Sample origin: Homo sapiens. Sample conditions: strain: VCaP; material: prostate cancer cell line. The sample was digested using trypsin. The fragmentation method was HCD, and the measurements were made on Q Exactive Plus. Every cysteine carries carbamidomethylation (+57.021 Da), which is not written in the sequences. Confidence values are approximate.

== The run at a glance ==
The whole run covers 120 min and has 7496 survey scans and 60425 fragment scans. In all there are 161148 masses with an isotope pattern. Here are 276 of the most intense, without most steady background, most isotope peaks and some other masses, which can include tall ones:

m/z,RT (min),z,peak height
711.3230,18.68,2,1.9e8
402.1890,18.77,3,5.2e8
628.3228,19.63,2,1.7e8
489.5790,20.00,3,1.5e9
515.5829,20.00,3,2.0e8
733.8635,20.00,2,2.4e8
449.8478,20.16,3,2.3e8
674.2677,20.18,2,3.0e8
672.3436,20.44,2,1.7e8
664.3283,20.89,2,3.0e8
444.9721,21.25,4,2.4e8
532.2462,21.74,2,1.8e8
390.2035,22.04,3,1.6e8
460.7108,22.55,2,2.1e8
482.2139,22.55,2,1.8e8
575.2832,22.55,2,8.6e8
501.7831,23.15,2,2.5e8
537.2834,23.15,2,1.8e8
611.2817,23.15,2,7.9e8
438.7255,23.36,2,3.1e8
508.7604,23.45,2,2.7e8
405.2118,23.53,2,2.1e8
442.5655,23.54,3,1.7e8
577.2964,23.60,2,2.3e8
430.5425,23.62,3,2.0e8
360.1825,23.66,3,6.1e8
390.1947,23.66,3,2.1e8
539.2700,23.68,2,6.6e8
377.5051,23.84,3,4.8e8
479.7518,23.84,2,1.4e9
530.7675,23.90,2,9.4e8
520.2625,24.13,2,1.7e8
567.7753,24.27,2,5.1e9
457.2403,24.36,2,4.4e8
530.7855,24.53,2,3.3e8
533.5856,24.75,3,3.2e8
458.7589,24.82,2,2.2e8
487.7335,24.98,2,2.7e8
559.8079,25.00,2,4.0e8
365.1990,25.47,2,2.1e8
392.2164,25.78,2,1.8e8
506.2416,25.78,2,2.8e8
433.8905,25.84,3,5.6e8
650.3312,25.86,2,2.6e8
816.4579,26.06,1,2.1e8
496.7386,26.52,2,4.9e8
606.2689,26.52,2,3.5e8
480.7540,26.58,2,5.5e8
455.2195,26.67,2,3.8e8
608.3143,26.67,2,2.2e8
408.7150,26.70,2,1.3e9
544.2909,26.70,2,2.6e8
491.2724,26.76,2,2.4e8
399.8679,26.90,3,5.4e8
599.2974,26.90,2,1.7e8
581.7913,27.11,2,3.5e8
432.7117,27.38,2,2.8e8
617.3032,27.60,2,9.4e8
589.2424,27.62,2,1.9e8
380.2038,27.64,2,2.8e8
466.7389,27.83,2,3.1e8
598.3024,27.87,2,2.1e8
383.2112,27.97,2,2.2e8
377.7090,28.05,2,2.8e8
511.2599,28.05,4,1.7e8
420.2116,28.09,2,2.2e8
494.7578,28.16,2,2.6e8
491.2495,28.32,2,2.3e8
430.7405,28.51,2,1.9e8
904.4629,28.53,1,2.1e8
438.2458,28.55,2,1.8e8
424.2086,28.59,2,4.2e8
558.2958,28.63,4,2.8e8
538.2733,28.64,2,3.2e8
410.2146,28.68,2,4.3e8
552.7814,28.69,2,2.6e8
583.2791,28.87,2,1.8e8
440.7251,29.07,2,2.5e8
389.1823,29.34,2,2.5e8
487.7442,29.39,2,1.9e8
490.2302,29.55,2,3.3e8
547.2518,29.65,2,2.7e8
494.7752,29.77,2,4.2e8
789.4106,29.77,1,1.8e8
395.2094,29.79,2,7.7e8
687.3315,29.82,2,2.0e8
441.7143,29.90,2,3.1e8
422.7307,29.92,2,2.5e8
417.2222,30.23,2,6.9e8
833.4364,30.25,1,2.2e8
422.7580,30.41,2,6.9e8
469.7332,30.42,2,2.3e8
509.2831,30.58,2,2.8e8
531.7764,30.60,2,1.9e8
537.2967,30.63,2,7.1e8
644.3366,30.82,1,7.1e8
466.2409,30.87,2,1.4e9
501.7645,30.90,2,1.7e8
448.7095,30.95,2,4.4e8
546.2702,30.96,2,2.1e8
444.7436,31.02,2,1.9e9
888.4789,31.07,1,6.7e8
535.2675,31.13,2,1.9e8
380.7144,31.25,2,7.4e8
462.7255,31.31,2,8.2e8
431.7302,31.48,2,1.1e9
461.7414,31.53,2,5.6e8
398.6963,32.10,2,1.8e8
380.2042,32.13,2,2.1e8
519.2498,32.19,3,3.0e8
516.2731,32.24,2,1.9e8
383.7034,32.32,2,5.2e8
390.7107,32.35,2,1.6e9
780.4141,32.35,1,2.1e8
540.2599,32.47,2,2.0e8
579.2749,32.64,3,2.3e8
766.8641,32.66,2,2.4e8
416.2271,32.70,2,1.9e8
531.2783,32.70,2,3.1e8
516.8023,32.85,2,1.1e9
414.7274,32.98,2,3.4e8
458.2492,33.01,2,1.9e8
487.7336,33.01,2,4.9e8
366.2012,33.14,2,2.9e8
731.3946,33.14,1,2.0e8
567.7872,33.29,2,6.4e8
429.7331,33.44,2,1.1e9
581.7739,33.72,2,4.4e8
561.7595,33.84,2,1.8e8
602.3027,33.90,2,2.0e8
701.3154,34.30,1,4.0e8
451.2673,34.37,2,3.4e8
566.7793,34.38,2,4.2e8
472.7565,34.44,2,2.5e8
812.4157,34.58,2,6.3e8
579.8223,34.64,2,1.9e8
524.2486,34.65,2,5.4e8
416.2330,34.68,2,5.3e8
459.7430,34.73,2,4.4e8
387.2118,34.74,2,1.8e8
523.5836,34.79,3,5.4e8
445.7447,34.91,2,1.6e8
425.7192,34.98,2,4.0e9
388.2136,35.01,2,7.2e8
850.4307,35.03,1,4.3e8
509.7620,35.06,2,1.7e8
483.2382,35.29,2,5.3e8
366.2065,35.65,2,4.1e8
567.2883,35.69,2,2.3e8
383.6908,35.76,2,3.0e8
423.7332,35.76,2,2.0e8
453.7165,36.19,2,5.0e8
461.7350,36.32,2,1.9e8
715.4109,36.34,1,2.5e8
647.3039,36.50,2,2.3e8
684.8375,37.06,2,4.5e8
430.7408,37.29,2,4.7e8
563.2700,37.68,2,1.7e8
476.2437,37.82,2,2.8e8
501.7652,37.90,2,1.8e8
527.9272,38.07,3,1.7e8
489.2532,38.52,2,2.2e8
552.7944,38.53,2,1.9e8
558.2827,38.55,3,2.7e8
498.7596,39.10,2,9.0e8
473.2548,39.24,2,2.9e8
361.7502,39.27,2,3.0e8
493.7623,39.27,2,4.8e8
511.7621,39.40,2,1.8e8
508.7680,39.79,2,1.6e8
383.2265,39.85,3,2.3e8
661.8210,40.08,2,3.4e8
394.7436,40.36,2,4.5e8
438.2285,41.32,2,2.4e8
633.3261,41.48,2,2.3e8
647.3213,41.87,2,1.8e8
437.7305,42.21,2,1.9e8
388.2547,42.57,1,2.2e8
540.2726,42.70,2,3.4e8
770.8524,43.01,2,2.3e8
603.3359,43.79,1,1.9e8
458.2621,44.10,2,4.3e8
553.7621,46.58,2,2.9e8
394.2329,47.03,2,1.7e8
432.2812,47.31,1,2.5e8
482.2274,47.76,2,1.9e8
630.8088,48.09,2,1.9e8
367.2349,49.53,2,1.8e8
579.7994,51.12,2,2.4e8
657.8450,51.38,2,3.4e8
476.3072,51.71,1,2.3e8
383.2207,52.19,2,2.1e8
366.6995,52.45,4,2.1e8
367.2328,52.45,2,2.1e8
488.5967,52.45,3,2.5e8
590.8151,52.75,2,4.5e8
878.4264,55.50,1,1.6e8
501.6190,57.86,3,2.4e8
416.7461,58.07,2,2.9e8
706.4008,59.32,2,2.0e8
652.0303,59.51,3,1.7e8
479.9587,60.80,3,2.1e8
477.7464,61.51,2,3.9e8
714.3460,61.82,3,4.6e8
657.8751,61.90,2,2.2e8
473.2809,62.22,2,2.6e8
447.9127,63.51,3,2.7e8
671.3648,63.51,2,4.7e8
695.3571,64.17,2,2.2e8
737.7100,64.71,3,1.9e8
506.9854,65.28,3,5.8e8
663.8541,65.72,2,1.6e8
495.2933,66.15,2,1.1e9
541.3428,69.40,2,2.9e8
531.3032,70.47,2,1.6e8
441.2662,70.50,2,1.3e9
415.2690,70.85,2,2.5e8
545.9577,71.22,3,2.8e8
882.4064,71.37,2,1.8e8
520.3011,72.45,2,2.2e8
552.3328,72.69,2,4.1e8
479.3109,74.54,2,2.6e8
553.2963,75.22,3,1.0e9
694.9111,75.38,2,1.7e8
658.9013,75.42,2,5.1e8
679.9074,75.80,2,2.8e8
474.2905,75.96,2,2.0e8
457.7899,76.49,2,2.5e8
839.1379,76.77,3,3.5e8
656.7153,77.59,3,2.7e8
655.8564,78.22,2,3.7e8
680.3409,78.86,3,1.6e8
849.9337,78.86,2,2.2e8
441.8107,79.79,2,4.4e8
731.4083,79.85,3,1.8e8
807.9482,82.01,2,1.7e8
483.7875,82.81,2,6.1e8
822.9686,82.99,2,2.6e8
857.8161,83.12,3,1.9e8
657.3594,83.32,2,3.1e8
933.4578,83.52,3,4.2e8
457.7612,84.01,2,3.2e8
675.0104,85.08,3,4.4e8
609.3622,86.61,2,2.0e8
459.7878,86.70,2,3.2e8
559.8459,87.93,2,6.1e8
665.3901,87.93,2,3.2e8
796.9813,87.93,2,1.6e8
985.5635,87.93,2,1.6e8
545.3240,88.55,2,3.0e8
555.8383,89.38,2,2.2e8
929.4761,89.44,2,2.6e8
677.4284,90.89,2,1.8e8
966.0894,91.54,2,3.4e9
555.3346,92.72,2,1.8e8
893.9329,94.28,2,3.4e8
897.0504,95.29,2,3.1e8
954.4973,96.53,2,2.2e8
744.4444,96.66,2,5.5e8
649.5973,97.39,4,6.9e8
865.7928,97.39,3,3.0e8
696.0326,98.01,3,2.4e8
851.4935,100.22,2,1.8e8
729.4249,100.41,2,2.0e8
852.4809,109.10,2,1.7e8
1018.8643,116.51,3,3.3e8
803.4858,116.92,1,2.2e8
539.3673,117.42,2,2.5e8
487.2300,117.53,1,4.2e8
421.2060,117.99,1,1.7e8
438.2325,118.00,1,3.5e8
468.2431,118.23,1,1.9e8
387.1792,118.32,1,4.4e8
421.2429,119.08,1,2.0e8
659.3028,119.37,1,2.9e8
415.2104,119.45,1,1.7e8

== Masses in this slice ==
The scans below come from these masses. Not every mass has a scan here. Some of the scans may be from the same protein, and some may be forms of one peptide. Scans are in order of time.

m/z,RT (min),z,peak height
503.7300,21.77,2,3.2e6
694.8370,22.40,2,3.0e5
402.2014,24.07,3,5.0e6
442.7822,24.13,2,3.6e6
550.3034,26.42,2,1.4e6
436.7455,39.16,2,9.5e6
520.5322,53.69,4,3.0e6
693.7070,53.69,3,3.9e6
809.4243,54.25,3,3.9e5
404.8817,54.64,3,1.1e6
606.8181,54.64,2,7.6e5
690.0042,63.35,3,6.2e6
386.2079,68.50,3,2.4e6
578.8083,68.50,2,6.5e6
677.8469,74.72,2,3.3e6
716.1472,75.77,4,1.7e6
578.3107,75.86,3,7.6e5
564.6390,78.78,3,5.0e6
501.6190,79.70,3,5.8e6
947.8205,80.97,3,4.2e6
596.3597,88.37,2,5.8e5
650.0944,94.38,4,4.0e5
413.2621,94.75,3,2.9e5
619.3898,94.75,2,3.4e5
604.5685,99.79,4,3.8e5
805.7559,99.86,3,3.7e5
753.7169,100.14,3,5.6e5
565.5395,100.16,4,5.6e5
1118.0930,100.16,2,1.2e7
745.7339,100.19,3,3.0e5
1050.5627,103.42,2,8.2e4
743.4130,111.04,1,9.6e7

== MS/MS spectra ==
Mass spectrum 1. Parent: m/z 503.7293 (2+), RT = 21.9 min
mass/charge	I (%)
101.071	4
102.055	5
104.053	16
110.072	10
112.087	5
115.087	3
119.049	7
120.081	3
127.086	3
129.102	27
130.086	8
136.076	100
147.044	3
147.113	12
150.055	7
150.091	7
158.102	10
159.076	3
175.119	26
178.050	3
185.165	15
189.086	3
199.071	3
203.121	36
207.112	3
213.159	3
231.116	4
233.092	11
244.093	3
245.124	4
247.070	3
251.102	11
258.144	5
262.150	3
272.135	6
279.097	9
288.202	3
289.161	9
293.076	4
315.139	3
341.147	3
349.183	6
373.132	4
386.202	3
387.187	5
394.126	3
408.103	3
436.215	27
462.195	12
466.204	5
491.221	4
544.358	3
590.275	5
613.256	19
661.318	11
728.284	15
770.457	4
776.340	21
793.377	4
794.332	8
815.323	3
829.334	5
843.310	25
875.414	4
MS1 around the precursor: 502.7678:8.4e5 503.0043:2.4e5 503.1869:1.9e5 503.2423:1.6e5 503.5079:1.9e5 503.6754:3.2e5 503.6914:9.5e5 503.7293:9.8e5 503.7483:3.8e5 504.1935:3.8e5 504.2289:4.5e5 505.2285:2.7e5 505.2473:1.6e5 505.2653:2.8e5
Assignments: 101.071 [imm. Q], 102.055 [imm. E], 104.053 [imm. M], 129.102 [y1-H2O+], 130.086 [y1-NH3+], 147.113 [y1+], 203.121 [a2+], 231.116 [b2+], 258.144 [y2-H2O+], 386.202 [y3-H2O+], 387.187 [y3-NH3+], 590.275 [y5+], 661.318 [y6+], 776.340 [y7+], 843.310 [b8-NH3+], 875.414 [y8+]
First choice: MVDAADQEK, 99%
From: ADP-ribosylation factor-like protein 8A (ARL8A, Q96BM9)

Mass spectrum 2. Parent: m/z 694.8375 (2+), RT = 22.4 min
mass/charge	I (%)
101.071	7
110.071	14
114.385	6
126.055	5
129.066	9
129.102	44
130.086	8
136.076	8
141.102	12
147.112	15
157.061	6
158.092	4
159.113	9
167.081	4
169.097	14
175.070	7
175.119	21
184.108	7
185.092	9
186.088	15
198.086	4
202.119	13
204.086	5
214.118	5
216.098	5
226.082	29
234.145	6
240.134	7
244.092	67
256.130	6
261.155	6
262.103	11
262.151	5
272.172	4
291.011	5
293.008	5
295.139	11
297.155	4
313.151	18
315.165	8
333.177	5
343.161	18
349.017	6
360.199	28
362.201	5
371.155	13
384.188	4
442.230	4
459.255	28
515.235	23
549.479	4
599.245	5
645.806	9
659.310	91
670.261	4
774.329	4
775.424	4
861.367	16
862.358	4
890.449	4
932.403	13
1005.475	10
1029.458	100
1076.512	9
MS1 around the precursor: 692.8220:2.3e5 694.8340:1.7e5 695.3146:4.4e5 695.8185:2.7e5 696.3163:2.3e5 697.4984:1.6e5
Assignments: 101.071 [imm. Q], 129.102 [y1-H2O+], 130.086 [y1-NH3+], 147.112 [y1+], 167.081 [b2-H2O+], 185.092 [b2+], 261.155 [y2+], 295.139 [b3-H2O+], 313.151 [b3+], 362.201 [y3+], 384.188 [b4+], 442.230 [y4-NH3+], 459.255 [y4+], 775.424 [y7+], 890.449 [y8+], 1005.475 [y9+], 1076.512 [y10+]
First choice: [+27.9949]-VGQADDSTKPTNK, 85%
From: Nuclear pore complex protein Nup214 (NUP214, P35658)

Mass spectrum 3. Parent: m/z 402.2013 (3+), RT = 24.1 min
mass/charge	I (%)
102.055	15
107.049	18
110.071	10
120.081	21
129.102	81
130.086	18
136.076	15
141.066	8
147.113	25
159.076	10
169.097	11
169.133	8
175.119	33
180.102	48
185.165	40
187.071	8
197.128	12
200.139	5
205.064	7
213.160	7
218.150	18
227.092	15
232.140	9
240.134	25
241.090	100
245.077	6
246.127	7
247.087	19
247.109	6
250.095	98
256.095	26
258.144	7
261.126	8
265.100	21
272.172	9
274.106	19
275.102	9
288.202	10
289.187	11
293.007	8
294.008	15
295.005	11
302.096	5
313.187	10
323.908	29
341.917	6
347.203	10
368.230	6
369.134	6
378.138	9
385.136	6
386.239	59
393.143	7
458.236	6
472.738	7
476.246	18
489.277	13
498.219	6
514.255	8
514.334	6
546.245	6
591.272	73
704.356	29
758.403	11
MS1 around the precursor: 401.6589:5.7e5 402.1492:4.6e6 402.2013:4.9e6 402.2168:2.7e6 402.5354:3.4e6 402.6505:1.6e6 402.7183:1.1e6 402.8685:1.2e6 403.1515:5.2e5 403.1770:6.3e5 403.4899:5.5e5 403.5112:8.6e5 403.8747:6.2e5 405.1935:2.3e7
Assignments: 102.055 [imm. E], 129.102 [y1-H2O+], 130.086 [y1-NH3+], 147.113 [y1+], 197.128 [b2-CH4SO+], 200.139 [y2-H2O+], 218.150 [y2+], 261.126 [b2+], 289.187 [y3+], 313.187 [y6-H2O++], 368.230 [y4-H2O+], 386.239 [y4+], 472.738 [y9++], 498.219 [b5-CH4SO+], 514.334 [y5+], 758.403 [y7+]
First choice: LM[+15.9949]GEDEKPAAK, 90%
From: Prefoldin subunit 2 (PFDN2, Q9UHV9)

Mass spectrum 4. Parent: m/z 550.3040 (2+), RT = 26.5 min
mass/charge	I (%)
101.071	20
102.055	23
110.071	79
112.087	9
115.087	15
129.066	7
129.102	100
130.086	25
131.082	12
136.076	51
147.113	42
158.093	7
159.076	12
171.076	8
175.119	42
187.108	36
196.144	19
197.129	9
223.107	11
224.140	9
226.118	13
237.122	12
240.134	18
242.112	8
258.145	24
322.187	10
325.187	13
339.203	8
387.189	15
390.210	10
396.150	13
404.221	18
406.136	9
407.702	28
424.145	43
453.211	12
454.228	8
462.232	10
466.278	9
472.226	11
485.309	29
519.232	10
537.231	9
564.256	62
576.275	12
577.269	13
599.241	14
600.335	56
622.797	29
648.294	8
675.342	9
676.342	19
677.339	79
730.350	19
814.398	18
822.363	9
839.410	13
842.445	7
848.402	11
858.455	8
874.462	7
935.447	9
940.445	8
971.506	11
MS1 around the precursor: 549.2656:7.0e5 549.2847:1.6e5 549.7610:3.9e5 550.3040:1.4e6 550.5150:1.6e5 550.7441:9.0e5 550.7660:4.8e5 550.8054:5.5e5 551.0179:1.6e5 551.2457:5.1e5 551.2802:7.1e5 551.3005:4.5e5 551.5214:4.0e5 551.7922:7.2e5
Assignments: 101.071 [imm. Q], 102.055 [imm. E], 129.102 [y1-H2O+], 130.086 [y1-NH3+], 147.113 [y1+], 240.134 [b2-H2O+], 258.145 [b2+], 387.189 [b3+], 404.221 [y3+], 600.335 [y5+], 971.506 [y8+]
First choice: KEEIPVQEK, 99%
From: RAD51-associated protein 1 (RAD51AP1, Q96B01)

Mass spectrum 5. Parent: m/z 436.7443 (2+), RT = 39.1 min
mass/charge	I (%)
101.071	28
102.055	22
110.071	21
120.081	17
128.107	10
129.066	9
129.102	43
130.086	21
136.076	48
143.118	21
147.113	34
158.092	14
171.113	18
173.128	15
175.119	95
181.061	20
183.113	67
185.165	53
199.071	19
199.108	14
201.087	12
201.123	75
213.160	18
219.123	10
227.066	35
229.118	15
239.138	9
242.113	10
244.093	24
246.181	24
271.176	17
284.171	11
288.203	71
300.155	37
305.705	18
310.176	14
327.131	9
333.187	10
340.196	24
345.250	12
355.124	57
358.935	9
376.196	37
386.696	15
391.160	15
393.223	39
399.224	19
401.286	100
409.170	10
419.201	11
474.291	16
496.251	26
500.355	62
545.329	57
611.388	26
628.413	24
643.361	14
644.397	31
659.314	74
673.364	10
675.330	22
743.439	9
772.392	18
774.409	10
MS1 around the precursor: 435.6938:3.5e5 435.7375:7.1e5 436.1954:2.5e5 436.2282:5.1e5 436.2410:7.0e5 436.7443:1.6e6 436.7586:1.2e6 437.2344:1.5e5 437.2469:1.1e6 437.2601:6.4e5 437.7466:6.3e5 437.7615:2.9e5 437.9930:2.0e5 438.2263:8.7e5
Assignments: 101.071 [imm. Q], 102.055 [a1+], 158.092 [y1-NH3+], 175.119 [y1+], 227.066 [b2-H2O+], 271.176 [y2-NH3+], 288.203 [y2+], 355.124 [b3-H2O+], 401.286 [y3+], 500.355 [y4+], 611.388 [y5-NH3+], 628.413 [y5+], 743.439 [y6+]
First choice: EDQVILR, 99%
From: Epithelial splicing regulatory protein 2 (ESRP2, Q9H6T0)
Probable second peptide in the scan: EVVAEVVK (2+, m/z 436.76): 147.113 [y1+], 229.118 [b2+], 246.181 [y2+], 345.250 [y3+], 399.224 [b4+], 474.291 [y4+], 545.329 [y5+], 644.397 [y6+]

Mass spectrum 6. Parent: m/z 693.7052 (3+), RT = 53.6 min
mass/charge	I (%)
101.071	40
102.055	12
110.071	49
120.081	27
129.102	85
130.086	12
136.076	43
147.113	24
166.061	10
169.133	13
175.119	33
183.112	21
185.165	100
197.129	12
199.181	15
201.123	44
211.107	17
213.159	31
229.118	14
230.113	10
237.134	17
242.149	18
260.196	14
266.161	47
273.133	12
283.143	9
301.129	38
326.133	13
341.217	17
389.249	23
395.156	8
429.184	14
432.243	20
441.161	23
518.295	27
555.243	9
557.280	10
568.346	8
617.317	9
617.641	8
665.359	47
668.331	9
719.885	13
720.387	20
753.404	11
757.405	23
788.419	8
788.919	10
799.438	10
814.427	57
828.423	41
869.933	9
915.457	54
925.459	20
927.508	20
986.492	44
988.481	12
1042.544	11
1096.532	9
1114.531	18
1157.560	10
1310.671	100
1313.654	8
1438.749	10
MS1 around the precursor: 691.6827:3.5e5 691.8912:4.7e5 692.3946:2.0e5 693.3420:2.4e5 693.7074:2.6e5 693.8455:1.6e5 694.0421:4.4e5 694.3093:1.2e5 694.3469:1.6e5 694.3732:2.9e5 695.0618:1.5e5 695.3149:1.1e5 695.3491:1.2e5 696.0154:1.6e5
Assignments: 101.071 [imm. Q], 102.055 [imm. E], 110.071 [imm. H], 120.081 [imm. F], 136.076 [imm. Y], 169.133 [internal-PV-CO], 175.119 [y1+], 185.165 [a2+], 197.129 [internal-PV], 213.159 [b2+], 242.149 [internal-LQ], 266.161 [internal-HK], 273.133 [internal-YH-CO], 301.129 [internal-YH], 341.217 [b3+], 389.249 [y3+], 429.184 [internal-QYH], 518.295 [y4+], 557.280 [internal-QYHK], 665.359 [y5+], 719.885 [y12++], 720.387 [y12++ isotope], 788.419 [y13++], 788.919 [y13++ isotope], 828.423 [y6+], 915.457 [y7+], 925.459 [y15-NH3++], 986.492 [y8+], 1096.532 [y9-H2O+], 1310.671 [y11+], 1438.749 [y12+]
First choice: VLQYHKPVQASYFETLR, 99%
From: Diphosphoinositol polyphosphate phosphohydrolase 1 (NUDT3, O95989)
Probable second peptide in the scan: EVDDLGPEVGDIK (2+, m/z 693.34): 147.113 [y1+], 229.118 [b2+], 260.196 [y2+], 432.243 [y4+], 757.405 [y7+], 814.427 [y8+], 927.508 [y9+], 1042.544 [y10+], 1157.560 [y11+]

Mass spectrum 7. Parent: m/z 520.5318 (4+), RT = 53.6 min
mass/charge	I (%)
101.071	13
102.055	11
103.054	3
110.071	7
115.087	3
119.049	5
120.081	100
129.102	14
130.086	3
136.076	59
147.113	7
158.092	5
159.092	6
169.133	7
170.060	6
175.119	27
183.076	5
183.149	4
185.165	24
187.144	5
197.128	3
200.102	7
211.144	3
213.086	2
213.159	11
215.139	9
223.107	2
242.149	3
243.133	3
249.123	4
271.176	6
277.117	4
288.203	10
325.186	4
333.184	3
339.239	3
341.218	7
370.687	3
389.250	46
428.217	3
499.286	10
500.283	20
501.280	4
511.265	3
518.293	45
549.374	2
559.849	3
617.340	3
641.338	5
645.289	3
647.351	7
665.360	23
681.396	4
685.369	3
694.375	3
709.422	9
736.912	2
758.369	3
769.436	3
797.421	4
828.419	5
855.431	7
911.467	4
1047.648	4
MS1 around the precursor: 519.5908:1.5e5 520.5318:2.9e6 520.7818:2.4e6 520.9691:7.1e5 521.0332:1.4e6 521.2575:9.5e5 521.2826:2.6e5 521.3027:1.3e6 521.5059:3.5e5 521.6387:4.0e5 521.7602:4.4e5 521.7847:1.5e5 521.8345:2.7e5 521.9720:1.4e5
The same neutral mass as scan 6, at another charge and at about the same time. Shared peaks include scan 6's b2+, b3+, y1+, y3+, y4+, y5+ and y6+.
Assignments: 101.071 [imm. Q], 102.055 [imm. E], 110.071 [imm. H], 120.081 [imm. F], 136.076 [imm. Y], 158.092 [y1-NH3+], 169.133 [internal-PV-CO], 175.119 [y1+], 185.165 [a2+], 187.144 [internal-TL-CO], 197.128 [internal-PV], 200.102 [internal-QA], 213.159 [b2+], 215.139 [internal-TL], 242.149 [internal-LQ], 249.123 [internal-FE-CO], 271.176 [y2-NH3+], 277.117 [internal-FE], 288.203 [y2+], 325.186 [internal-PVQ], 333.184 [y5++], 341.218 [b3+], 389.250 [y3+], 500.283 [y4-H2O+], 518.293 [y4+], 617.340 [b11-H2O++], 641.338 [b5+], 647.351 [y5-H2O+], 665.360 [y5+], 769.436 [b6+], 828.419 [y6+]
First choice: VLQYHKPVQASYFETLR, 99%
From: Diphosphoinositol polyphosphate phosphohydrolase 1 (NUDT3, O95989)

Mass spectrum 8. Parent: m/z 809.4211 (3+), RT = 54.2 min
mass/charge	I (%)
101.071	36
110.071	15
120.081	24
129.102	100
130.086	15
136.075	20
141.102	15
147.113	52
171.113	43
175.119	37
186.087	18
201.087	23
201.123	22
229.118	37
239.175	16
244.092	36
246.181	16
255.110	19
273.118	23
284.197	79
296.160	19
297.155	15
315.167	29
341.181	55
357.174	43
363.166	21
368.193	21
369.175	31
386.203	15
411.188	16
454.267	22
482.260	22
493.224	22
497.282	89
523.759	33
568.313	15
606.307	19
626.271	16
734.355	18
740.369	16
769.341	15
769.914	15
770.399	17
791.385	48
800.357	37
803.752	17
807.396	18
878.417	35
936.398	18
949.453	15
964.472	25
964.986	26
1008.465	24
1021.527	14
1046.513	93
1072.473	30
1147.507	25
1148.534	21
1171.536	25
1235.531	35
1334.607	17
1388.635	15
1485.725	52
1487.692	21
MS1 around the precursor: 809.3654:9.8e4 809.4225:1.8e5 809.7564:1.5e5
Assignments: 101.071 [a1+], 129.102 [y1-H2O+], 130.086 [y1-NH3+], 147.113 [y1+], 186.087 [b2+], 255.110 [b3-H2O+], 273.118 [b3+], 296.160 [internal-PTP], 297.155 [internal-INS-H2O], 315.167 [internal-INS], 357.174 [internal-TPAS], 368.193 [b4-H2O+], 369.175 [b4-NH3+], 386.203 [b4+], 482.260 [b5-NH3+], 493.224 [y5+], 523.759 [y11++], 606.307 [y6+], 734.355 [y7+], 791.385 [y8+], 803.752 [parent-NH3+++], 807.396 [y17++], 878.417 [y9+], 949.453 [y10+], 964.472 [y20++], 1046.513 [y11+], 1485.725 [y16+]
First choice: QGSLINSLKPSGPTPASGQLSSGDK, 99%
From: Nuclear pore complex protein Nup214 (NUP214, P35658)
Probable second peptide in the scan: VALVYGQM[+15.9949]NEPPGAR (2+, m/z 809.40): 171.113 [b2+], 175.119 [y1+], 284.197 [b3+], 497.282 [y5+], 740.369 [y7+], 1334.607 [y12+]

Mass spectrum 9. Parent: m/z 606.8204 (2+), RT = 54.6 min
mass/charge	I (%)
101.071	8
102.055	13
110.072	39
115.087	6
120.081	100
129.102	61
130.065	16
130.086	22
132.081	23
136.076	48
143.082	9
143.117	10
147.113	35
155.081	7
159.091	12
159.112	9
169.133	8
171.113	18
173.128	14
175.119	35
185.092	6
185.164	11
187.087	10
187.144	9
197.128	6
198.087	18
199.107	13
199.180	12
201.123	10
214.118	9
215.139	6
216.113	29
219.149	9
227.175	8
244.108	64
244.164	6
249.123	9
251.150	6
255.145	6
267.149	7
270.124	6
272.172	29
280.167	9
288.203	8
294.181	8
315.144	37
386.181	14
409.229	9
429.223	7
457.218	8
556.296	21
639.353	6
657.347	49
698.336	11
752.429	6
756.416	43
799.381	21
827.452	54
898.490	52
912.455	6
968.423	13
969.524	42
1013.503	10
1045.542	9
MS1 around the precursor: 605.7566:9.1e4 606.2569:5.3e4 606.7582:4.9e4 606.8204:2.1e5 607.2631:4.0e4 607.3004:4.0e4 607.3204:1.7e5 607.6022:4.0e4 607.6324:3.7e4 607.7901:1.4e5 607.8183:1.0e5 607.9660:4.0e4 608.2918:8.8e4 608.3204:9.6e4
Assignments: 110.072 [imm. H], 115.087 [internal-AA-CO], 120.081 [imm. F], 143.082 [internal-AA], 143.117 [internal-AV-CO], 159.091 [imm. W], 171.113 [internal-AV], 173.128 [internal-VT-CO], 175.119 [y1+], 201.123 [internal-VT], 214.118 [internal-AAA], 216.113 [a2+], 244.108 [b2+], 249.123 [internal-TF], 255.145 [y2-NH3+], 272.172 [y2+], 315.144 [b3+], 386.181 [b4+], 409.229 [y3+], 429.223 [a5+], 457.218 [b5+], 756.416 [y6+], 827.452 [y7+], 898.490 [y8+], 969.524 [y9+]
First choice: GWAAAVTFHPR, 99%
From: Phosphoribosylformylglycinamidine synthase (PFAS, O15067)

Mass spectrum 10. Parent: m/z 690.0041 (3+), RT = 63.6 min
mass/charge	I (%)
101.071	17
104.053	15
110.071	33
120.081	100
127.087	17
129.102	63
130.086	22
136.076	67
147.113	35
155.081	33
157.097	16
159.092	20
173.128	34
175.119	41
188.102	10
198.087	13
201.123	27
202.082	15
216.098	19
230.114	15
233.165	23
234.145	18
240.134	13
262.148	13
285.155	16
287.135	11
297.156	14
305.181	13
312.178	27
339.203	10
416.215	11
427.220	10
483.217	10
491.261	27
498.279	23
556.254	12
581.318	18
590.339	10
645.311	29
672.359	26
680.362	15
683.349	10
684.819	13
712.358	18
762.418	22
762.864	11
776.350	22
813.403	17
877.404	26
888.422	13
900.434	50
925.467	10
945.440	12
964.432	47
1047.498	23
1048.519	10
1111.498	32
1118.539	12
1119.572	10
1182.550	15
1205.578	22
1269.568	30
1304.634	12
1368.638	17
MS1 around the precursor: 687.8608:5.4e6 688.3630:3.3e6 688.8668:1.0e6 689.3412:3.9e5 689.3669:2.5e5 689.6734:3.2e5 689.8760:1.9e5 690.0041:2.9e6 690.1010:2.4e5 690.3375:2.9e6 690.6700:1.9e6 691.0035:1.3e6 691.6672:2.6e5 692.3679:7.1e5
Assignments: 101.071 [imm. Q], 104.053 [imm. M], 110.071 [imm. H], 120.081 [imm. F], 129.102 [internal-GV-CO], 157.097 [internal-GV], 173.128 [a2+], 175.119 [y1+], 188.102 [internal-NT-CO], 198.087 [internal-NT-H2O], 201.123 [b2+], 202.082 [internal-SN], 216.098 [internal-NT], 230.114 [internal-TQ], 285.155 [internal-QGV], 287.135 [internal-TQG], 297.156 [b3-H2O+], 312.178 [y2+], 416.215 [b4+], 498.279 [y4+], 556.254 [y9++], 581.318 [y5-CH4SO+], 645.311 [y5+], 684.819 [y12++], 712.358 [y6-CH4SO+], 762.864 [y14++], 776.350 [y6+], 813.403 [y7-CH4SO+], 877.404 [y7+], 900.434 [y8-CH4SO+], 964.432 [y8+], 1047.498 [y9-CH4SO+], 1111.498 [y9+], 1118.539 [y10-CH4SO+], 1182.550 [y10+], 1205.578 [y11-CH4SO+], 1269.568 [y11+], 1304.634 [y12-CH4SO+], 1368.638 [y12+]
First choice: LSNTQGVVSAFSTMM[+15.9949]SVHR, 95%
From: ATP synthase peripheral stalk subunit OSCP, mitochondrial (ATP5PO, P48047)

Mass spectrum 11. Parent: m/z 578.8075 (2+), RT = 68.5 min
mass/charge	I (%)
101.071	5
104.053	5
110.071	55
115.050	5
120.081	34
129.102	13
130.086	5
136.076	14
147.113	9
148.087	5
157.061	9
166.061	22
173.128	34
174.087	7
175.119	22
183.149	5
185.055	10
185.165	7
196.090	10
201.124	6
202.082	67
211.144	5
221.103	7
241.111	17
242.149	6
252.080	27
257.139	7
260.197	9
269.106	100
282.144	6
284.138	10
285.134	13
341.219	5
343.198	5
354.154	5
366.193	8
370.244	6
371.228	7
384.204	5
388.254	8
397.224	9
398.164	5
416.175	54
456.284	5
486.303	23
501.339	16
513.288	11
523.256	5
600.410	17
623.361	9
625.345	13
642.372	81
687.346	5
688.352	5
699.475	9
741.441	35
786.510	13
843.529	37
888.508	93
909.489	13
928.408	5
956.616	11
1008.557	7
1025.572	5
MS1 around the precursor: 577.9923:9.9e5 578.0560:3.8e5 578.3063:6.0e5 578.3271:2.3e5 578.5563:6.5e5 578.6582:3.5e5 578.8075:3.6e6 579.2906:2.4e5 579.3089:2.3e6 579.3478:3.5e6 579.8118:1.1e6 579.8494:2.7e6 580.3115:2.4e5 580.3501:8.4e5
Assignments: 104.053 [imm. M], 110.071 [imm. H], 120.081 [imm. F], 175.119 [y1+], 241.111 [a2+], 257.139 [internal-HF-CO], 269.106 [b2+], 284.138 [internal-PW], 285.134 [internal-HF], 371.228 [y6++], 384.204 [internal-HFV], 397.224 [internal-PWL], 398.164 [b3-H2O+], 416.175 [b3+], 513.288 [y8++], 625.345 [y5-NH3+], 642.372 [y5+], 741.441 [y6+], 888.508 [y7+], 1025.572 [y8+]
First choice: MHFVPWLAR, 99%
From: Large ribosomal subunit protein mL37 (MRPL37, Q9BZE1)

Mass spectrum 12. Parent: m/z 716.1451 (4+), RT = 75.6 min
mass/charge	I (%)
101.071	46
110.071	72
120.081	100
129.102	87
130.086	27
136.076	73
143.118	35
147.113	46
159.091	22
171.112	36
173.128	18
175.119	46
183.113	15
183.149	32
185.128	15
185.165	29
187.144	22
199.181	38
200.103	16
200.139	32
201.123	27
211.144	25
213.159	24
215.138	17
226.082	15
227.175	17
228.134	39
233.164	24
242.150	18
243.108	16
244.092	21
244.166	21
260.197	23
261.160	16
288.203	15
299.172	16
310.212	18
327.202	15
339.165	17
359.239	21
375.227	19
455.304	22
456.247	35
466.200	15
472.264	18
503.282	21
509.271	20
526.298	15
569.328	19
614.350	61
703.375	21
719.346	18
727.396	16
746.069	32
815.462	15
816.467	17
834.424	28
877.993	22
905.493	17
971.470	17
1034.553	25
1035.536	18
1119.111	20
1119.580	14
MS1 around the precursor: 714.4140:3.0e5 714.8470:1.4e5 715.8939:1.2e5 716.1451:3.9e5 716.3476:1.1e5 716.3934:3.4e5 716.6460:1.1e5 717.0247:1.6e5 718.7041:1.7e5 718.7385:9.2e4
Assignments: 101.071 [imm. Q], 110.071 [imm. H], 129.102 [y1-H2O+], 130.086 [y1-NH3+], 136.076 [imm. Y], 143.118 [a2+], 147.113 [y1+], 171.112 [b2+], 299.172 [b3+], 327.202 [internal-NLV], 509.271 [b5-NH3+], 526.298 [b5+], 614.350 [y5+], 746.069 [y20+++], 1034.553 [y8+]
First choice: VAQNLVGPDNVHVALSLVEYKPELQK with an M+1 precursor, 55% / VAQNLVGPDN[+0.9840]VHVALSLVEYKPELQK, 15%
From: Structural maintenance of chromosomes protein 2 (SMC2, O95347), if the peptide is right

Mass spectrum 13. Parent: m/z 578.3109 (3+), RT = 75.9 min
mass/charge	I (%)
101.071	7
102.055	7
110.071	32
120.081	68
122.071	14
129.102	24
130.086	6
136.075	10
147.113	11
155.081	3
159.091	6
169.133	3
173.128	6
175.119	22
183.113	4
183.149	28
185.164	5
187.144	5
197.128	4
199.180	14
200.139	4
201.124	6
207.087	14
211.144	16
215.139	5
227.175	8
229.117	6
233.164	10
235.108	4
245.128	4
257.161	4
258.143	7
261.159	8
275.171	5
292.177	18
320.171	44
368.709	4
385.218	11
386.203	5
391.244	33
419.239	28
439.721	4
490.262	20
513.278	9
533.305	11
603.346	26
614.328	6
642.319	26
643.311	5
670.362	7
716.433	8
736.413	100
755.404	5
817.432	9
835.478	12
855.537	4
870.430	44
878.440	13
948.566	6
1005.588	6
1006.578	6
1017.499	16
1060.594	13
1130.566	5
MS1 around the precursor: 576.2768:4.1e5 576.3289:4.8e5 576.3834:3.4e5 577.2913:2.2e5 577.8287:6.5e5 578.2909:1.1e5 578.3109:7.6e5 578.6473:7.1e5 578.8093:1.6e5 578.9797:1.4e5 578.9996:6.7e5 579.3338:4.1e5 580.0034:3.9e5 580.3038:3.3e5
Assignments: 101.071 [imm. Q], 102.055 [imm. E], 120.081 [imm. F], 129.102 [y1-H2O+], 130.086 [y1-NH3+], 147.113 [y1+], 257.161 [y2-H2O+], 258.143 [y2-NH3+], 275.171 [y2+], 385.218 [b3+], 386.203 [y3-NH3+], 490.262 [y4+], 513.278 [b4+], 603.346 [y5+], 614.328 [a5+], 642.319 [b5+], 716.433 [y6+], 755.404 [b6+], 870.430 [b7+], 1017.499 [b8+]
First choice: RLDQELDFILSQQK, 99%
From: Nuclear pore glycoprotein p62 (NUP62, P37198)

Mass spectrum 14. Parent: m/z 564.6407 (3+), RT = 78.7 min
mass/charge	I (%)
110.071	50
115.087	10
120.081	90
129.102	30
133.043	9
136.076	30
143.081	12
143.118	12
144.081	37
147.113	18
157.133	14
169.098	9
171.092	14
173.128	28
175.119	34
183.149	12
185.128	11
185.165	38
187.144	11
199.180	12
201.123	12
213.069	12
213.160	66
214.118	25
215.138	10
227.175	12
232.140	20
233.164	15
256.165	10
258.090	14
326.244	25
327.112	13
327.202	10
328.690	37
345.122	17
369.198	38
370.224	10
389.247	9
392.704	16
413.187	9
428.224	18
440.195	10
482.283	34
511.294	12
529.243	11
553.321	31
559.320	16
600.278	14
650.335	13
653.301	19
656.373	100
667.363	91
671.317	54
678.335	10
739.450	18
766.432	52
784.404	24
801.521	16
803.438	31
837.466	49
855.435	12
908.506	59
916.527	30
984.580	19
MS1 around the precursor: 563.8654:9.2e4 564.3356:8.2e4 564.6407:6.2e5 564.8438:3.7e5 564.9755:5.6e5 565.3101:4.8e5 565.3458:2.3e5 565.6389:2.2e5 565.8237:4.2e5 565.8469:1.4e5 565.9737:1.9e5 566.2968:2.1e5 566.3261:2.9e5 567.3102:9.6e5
Assignments: 110.071 [imm. H], 115.087 [internal-AA-CO], 133.043 [a1+], 143.081 [internal-AA], 157.133 [internal-IA-CO], 173.128 [internal-SI-CO], 175.119 [y1+], 185.128 [internal-IA], 201.123 [internal-SI], 214.118 [internal-VN], 232.140 [y2+], 256.165 [internal-IAA], 258.090 [b2+], 327.112 [b3-H2O+], 327.202 [internal-IAAA], 345.122 [b3+], 369.198 [y3+], 440.195 [b4-H2O+], 482.283 [y4+], 511.294 [y10++], 529.243 [b5+], 553.321 [y5+], 600.278 [b6+], 650.335 [y6-NH3+], 653.301 [b7-H2O+], 667.363 [y6+], 671.317 [b7+], 766.432 [y7+], 784.404 [b8+], 837.466 [y8+], 855.435 [b9+], 908.506 [y9+]
First choice: CPSIAAAIAAVNALHGR, 95%
From: RNA-binding protein 39 (RBM39, Q14498)

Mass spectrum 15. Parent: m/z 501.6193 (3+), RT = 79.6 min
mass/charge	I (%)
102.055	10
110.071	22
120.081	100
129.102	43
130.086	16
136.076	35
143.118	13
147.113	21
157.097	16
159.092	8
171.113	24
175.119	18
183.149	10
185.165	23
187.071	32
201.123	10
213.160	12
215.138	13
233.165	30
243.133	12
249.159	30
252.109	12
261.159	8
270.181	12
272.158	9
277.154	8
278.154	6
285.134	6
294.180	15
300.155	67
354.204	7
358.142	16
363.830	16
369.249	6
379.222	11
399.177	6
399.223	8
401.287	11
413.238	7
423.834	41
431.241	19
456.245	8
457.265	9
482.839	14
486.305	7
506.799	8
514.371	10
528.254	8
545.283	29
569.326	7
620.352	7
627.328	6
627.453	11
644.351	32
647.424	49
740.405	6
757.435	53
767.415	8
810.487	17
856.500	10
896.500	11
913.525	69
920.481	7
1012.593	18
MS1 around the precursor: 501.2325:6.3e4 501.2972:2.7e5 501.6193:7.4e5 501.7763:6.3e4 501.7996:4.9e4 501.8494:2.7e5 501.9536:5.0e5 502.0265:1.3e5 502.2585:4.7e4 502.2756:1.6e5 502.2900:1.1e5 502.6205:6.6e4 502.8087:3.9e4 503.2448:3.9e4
Assignments: no ion series assigned
First choice: no reliable match

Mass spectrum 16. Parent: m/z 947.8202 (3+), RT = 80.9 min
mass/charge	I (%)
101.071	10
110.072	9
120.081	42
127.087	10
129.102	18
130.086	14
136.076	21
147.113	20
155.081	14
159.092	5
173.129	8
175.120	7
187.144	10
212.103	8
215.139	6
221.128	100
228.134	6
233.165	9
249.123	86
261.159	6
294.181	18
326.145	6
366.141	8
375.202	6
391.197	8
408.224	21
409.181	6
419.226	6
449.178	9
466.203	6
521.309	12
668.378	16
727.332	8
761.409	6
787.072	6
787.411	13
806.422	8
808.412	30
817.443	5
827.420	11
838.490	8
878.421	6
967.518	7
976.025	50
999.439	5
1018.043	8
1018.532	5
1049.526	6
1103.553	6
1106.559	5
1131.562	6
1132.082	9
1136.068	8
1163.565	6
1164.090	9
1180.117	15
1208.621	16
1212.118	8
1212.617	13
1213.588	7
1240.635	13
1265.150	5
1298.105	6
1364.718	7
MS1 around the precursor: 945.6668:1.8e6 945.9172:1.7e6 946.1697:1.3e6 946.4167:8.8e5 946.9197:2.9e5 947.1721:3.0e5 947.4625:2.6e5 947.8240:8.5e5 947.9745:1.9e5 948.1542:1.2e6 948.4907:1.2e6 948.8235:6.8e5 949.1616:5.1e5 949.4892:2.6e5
Assignments: 101.071 [imm. Q], 120.081 [imm. F], 127.087 [internal-GP-CO], 129.102 [y1-H2O+], 130.086 [y1-NH3+], 136.076 [imm. Y], 147.113 [y1+], 155.081 [internal-GP], 212.103 [internal-GPG], 221.128 [a2+], 228.134 [internal-LN], 249.123 [b2+], 261.159 [y4++], 294.181 [y2+], 326.145 [internal-PGGN], 375.202 [internal-FLN], 391.197 [y3-NH3+], 408.224 [y3+], 419.226 [b4+], 521.309 [y4+], 668.378 [y5+], 727.332 [b8-NH3+], 817.443 [y14++], 827.420 [y23+++], 838.490 [y7+], 967.518 [y17-NH3++], 976.025 [y17++], 1049.526 [y18++], 1106.559 [y19++], 1163.565 [y21++], 1180.117 [y22-CH4SO++], 1208.621 [b23-H2O++], 1212.118 [y22++], 1212.617 [y22++ isotope], 1240.635 [y23++], 1364.718 [y12+]
First choice: TFIGPGGNM[+15.9949]PGYLRPETAQGIFLNFK, 99%
From: Glycine--tRNA ligase (GARS1, P41250)

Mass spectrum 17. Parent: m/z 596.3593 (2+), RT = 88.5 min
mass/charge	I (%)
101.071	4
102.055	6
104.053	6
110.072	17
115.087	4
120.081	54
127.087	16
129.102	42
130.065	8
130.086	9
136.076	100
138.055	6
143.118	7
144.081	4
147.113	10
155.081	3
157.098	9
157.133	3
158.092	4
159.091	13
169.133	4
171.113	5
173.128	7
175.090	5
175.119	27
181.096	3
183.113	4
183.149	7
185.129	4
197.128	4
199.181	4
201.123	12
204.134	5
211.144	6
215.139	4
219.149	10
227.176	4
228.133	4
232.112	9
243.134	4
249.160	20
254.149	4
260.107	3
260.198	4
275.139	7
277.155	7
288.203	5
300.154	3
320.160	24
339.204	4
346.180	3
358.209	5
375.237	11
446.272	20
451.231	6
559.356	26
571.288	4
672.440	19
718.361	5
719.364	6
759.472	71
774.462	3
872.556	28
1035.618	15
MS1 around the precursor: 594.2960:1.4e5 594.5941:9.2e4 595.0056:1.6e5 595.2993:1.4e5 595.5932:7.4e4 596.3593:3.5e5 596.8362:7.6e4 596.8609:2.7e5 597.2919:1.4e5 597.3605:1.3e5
Assignments: 129.102 [a2+], 136.076 [imm. Y], 157.098 [b2+], 157.133 [internal-LA-CO], 158.092 [y1-NH3+], 173.128 [internal-LS-CO], 175.119 [y1+], 183.113 [internal-LS-H2O], 185.129 [internal-LA], 199.181 [internal-LL-CO], 201.123 [internal-LS], 227.176 [internal-LL], 249.160 [internal-YL-CO], 277.155 [internal-YL], 288.203 [y2+], 320.160 [b3+], 358.209 [y3-NH3+], 375.237 [y3+], 446.272 [y4+], 559.356 [y5+], 672.440 [y6+], 759.472 [y7+], 872.556 [y8+], 1035.618 [y9+]
First choice: GVYLSLLASLR, 99%
From: Superkiller complex protein 2 (SKIC2, Q15477)

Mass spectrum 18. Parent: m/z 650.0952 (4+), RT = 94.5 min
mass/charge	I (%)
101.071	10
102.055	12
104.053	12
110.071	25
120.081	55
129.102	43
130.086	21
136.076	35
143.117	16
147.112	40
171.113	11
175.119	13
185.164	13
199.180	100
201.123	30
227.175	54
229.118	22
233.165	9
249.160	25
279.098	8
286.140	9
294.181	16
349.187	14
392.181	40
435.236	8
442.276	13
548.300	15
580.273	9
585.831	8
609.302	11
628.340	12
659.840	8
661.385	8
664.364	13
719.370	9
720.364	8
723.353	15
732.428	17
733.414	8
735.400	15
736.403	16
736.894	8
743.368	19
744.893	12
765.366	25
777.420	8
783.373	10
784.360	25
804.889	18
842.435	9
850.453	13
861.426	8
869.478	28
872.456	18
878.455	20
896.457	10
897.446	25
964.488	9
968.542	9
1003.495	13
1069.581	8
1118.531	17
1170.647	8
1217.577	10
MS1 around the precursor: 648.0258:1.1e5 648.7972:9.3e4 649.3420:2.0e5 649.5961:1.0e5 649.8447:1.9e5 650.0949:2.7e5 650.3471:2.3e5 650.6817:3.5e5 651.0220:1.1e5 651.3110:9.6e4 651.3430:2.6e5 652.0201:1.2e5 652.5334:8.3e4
Assignments: no ion series assigned
First choice: no peptide assigned

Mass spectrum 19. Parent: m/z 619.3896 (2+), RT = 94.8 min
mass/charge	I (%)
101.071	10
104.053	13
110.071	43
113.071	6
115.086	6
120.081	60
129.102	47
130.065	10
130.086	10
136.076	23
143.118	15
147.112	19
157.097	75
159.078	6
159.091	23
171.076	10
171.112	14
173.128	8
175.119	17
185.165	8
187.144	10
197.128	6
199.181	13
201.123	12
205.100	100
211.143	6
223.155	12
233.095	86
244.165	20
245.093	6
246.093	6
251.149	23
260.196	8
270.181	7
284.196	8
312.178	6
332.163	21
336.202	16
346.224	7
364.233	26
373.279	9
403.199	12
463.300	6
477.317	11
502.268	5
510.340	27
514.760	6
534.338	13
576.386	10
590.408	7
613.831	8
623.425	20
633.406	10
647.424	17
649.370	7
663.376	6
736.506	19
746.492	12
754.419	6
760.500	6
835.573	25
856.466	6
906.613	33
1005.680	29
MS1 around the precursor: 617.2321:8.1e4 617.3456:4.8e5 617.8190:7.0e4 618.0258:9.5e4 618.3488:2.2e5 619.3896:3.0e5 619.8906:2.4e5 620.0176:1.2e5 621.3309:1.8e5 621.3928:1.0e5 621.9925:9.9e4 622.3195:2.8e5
Assignments: 104.053 [imm. M], 110.071 [imm. H], 129.102 [y1-H2O+], 130.086 [y1-NH3+], 143.118 [internal-VA-CO], 147.112 [y1+], 171.112 [internal-VA], 205.100 [a2+], 223.155 [internal-LH-CO], 233.095 [b2+], 251.149 [internal-LH], 260.196 [y2+], 270.181 [internal-VAV], 284.196 [internal-AVI], 332.163 [b3+], 364.233 [internal-ILH], 373.279 [y3+], 403.199 [b4+], 463.300 [internal-VILH], 477.317 [internal-ILHL], 502.268 [b5+], 510.340 [y4+], 623.425 [y5+], 736.506 [y6+], 835.573 [y7+], 906.613 [y8+], 1005.680 [y9+]
First choice: TMVAVILHLLK, 99%
From: Epithelial splicing regulatory protein 2 (ESRP2, Q9H6T0)

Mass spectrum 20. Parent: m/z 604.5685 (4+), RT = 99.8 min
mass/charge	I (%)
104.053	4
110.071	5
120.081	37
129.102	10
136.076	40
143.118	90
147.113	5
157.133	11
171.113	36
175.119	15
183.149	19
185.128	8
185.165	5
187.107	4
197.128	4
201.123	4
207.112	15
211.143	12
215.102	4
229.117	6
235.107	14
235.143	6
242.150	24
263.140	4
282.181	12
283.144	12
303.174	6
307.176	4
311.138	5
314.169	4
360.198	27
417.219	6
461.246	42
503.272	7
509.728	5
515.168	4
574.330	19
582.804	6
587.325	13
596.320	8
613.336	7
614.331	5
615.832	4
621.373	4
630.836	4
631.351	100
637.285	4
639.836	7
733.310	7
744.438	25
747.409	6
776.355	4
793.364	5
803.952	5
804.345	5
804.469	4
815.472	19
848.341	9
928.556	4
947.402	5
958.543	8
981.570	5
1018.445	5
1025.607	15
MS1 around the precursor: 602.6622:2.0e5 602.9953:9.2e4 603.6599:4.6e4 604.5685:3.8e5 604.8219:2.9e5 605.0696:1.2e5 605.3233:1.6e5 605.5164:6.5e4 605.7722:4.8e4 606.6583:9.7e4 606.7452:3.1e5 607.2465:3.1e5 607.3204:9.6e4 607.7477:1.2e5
Assignments: 120.081 [imm. F], 136.076 [imm. Y], 143.118 [a2+], 157.133 [internal-IA-CO], 171.113 [b2+], 175.119 [y1+], 183.149 [internal-PL-CO], 185.128 [internal-IA], 187.107 [internal-VS], 197.128 [internal-VP], 207.112 [internal-AY-CO], 211.143 [internal-PL], 215.102 [internal-VD], 235.107 [internal-AY], 235.143 [internal-YV-CO], 242.150 [b3+], 263.140 [internal-YV], 282.181 [internal-PLA], 303.174 [y2+], 307.176 [y6-H2O++], 314.169 [internal-VDV], 360.198 [y3+], 461.246 [y4+], 515.168 [internal-E[+23.9581]FVD], 574.330 [y5+], 613.336 [y6-H2O+], 631.351 [y6+], 744.438 [y7+], 776.355 [a7+], 804.345 [b7+], 815.472 [y8+], 928.556 [y9+], 1018.445 [b9+], 1025.607 [y10+]
First choice: GIAYVEFVDVSSVPLAIGLTGQR plus an aluminium ion in place of three protons (+23.958 Da), site not determined, 90%
From: RNA-binding protein 39 (RBM39, Q14498)

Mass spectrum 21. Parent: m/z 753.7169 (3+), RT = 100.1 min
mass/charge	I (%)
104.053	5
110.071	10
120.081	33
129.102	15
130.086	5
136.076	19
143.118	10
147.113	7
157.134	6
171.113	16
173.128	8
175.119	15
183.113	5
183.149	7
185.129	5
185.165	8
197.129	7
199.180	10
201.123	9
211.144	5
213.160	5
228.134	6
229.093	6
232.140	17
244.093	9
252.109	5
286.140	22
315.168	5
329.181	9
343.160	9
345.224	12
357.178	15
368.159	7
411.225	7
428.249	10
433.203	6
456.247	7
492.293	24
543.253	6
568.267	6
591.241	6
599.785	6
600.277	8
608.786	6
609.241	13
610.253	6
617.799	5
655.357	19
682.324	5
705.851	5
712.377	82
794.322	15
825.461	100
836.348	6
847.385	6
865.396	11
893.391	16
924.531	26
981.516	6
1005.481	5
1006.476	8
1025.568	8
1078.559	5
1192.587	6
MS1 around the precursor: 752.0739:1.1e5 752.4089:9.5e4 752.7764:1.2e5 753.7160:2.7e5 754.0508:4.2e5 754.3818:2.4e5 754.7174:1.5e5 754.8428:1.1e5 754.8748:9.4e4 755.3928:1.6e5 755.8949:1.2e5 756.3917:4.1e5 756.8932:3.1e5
Assignments: 120.081 [imm. F], 136.076 [imm. Y], 143.118 [a2+], 171.113 [b2+], 173.128 [internal-TV-CO], 175.119 [y1+], 183.113 [internal-TV-H2O], 185.165 [internal-VI-CO], 201.123 [internal-TV], 213.160 [internal-VI], 228.134 [internal-IN], 229.093 [internal-NN], 232.140 [y2+], 244.093 [internal-GDA], 286.140 [b3+], 315.168 [internal-NTV], 329.181 [a4+], 343.160 [internal-GDAV], 345.224 [y3+], 357.178 [b4+], 368.159 [internal-GYF], 428.249 [a5+], 456.247 [b5+], 492.293 [y4+], 591.241 [b6-H2O+], 609.241 [b6+], 655.357 [y5+], 712.377 [y6+], 794.322 [b8+], 825.461 [y7+], 865.396 [a9+], 893.391 [b9+], 924.531 [y8+], 1006.476 [b10+], 1025.568 [y9+]
First choice: LGDAVEQGVINNTVLGYFIGR + an aluminium ion in place of three protons (+23.958 Da) (site open), 90%
From: Glycine--tRNA ligase (GARS1, P41250)

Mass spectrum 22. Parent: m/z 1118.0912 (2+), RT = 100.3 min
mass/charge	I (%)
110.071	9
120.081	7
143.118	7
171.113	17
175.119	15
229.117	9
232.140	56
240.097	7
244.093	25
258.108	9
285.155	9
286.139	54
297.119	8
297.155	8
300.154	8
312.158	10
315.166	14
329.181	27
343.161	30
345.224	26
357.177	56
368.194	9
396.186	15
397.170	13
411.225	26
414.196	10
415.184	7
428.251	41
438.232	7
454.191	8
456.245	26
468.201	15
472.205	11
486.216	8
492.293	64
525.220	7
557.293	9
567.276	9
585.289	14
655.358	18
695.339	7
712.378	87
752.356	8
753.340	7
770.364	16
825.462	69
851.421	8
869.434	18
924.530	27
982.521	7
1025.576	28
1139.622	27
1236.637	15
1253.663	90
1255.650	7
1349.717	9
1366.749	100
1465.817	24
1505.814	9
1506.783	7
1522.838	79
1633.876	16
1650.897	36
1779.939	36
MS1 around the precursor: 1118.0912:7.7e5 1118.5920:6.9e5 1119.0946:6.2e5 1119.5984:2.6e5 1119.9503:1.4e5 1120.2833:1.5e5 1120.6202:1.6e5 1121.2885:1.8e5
Compared with scan 21, this peptide measures about 23.96 Da lighter. Shared peaks include that scan's y2+, y3+, y4+, y5+, y6+, y7+, y8+ and y9+. Moved by the same mass: that scan's b6+ to 585.289, b8+ to 770.364, b9+ to 869.434, b10+ to 982.521.
Assignments: 120.081 [imm. F], 143.118 [a2+], 171.113 [b2+], 175.119 [y1+], 229.117 [internal-VE], 232.140 [y2+], 240.097 [internal-EQ-H2O], 244.093 [internal-GDA], 258.108 [internal-EQ], 285.155 [internal-QGV], 286.139 [b3+], 297.155 [internal-NTV-H2O], 300.154 [internal-AVE], 315.166 [internal-NTV], 329.181 [a4+], 343.161 [internal-GDAV], 345.224 [y3+], 357.177 [b4+], 414.196 [internal-VEQG], 415.184 [internal-DAVE], 428.251 [a5+], 438.232 [b5-H2O+], 456.245 [b5+], 492.293 [y4+], 557.293 [a6+], 567.276 [b6-H2O+], 585.289 [b6+], 655.358 [y5+], 695.339 [b7-H2O+], 712.378 [y6+], 752.356 [b8-H2O+], 753.340 [b8-NH3+], 770.364 [b8+], 825.462 [y7+], 851.421 [b9-H2O+], 869.434 [b9+], 924.530 [y8+], 982.521 [b10+], 1025.576 [y9+], 1139.622 [y10+], 1236.637 [y11-NH3+], 1253.663 [y11+], 1349.717 [y12-NH3+], 1366.749 [y12+], 1465.817 [y13+], 1506.783 [b15-NH3+], 1522.838 [y14+], 1633.876 [y15-NH3+], 1650.897 [y15+], 1779.939 [y16+]
First choice: LGDAVEQGVINNTVLGYFIGR, 99%
From: Glycine--tRNA ligase (GARS1, P41250)

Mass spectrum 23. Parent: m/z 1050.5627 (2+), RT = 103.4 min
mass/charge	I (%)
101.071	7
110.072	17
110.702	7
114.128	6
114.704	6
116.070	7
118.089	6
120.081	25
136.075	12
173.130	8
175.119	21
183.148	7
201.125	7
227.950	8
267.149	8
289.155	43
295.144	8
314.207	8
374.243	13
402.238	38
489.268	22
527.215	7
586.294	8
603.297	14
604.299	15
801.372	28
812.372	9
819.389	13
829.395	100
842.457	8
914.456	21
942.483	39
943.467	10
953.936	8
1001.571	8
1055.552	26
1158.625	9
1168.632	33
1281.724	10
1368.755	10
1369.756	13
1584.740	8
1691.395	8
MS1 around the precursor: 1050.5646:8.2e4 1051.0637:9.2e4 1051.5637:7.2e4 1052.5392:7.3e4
Assignments: 101.071 [imm. Q], 110.072 [imm. H], 120.081 [imm. F], 136.075 [imm. Y], 175.119 [y1+], 201.125 [internal-LS], 289.155 [b2+], 314.207 [internal-LLS], 374.243 [a3+], 402.238 [b3+], 489.268 [b4+], 586.294 [b5-H2O+], 603.297 [y4+], 604.299 [b5+], 801.372 [b7-H2O+], 812.372 [y6-NH3+], 819.389 [b7+], 829.395 [y6+], 914.456 [b8-H2O+], 942.483 [y7+], 1055.552 [y8+], 1158.625 [b10+], 1168.632 [y9+], 1281.724 [y10+], 1368.755 [b12+], 1369.756 [b12+ isotope]
First choice: [+27.9949]-FLLSDQSLLLLPEYHQR, 90%
From: Superkiller complex protein 2 (SKIC2, Q15477)

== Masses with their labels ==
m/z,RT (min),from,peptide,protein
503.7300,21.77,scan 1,MVDAADQEK,ARL8A
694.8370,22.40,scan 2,[+27.9949]-VGQADDSTKPTNK,NUP214
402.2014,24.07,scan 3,LM[+15.9949]GEDEKPAAK,PFDN2
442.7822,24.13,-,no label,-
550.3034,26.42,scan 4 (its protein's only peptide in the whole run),KEEIPVQEK,RAD51AP1 (rests on one peptide)
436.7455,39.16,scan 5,EDQVILR,ESRP2
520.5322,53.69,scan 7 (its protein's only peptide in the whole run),VLQYHKPVQASYFETLR,NUDT3 (rests on one peptide)
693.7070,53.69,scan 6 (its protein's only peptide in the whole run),VLQYHKPVQASYFETLR,NUDT3 (rests on one peptide)
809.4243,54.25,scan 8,QGSLINSLKPSGPTPASGQLSSGDK,NUP214
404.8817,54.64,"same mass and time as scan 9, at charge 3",GWAAAVTFHPR,PFAS
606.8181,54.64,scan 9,GWAAAVTFHPR,PFAS
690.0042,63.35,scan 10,LSNTQGVVSAFSTMM[+15.9949]SVHR,ATP5PO
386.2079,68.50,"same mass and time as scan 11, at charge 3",MHFVPWLAR,MRPL37
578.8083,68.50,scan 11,MHFVPWLAR,MRPL37
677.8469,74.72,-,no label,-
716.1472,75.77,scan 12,VAQNLVGPDNVHVALSLVEYKPELQK with an M+1 precursor (uncertain),"SMC2, if the peptide is right"
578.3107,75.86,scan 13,RLDQELDFILSQQK,NUP62
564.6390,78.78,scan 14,CPSIAAAIAAVNALHGR,RBM39
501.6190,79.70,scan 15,no label,-
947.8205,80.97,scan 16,TFIGPGGNM[+15.9949]PGYLRPETAQGIFLNFK,GARS1
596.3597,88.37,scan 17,GVYLSLLASLR,SKIC2
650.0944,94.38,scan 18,no label,-
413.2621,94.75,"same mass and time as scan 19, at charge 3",TMVAVILHLLK,ESRP2
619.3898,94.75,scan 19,TMVAVILHLLK,ESRP2
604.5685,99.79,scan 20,"GIAYVEFVDVSSVPLAIGLTGQR and an aluminium ion in place of three protons (+23.958 Da), position not fixed by the fragments",RBM39
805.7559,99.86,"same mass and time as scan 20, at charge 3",GIAYVEFVDVSSVPLAIGLTGQR with an aluminium ion in place of three protons (+23.958 Da) (unlocalised),RBM39
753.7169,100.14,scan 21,"LGDAVEQGVINNTVLGYFIGR and an aluminium ion in place of three protons (+23.958 Da), position not fixed by the fragments",GARS1
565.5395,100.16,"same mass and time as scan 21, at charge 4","LGDAVEQGVINNTVLGYFIGR plus an aluminium ion in place of three protons (+23.958 Da), site not determined",GARS1
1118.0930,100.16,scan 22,LGDAVEQGVINNTVLGYFIGR,GARS1
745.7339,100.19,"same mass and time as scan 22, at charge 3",LGDAVEQGVINNTVLGYFIGR,GARS1
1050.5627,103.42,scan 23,[+27.9949]-FLLSDQSLLLLPEYHQR,SKIC2
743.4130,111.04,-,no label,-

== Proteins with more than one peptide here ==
- Scans 2 and 8: 2 peptides of Nuclear pore complex protein Nup214 (NUP214, P35658). These scans cover residues 1165-1189 and 1339-1351 of its 2090 residues.
- Scans 5 and 19: 2 peptides of Epithelial splicing regulatory protein 2 (ESRP2, Q9H6T0). These scans cover residues 205-215 and 355-361 of its 727 residues.
- Scans 14 and 20: 2 peptides of RNA-binding protein 39 (RBM39, Q14498). These scans cover residues 195-217 and 478-494 of its 530 residues.
- Scans 16, 21 and 22: 2 peptides of Glycine--tRNA ligase (GARS1, P41250). These scans cover residues 284-309 and 392-412 of its 739 residues.
- Scans 17 and 23: 2 peptides of Superkiller complex protein 2 (SKIC2, Q15477). These scans cover residues 552-562 and 1042-1058 of its 1246 residues.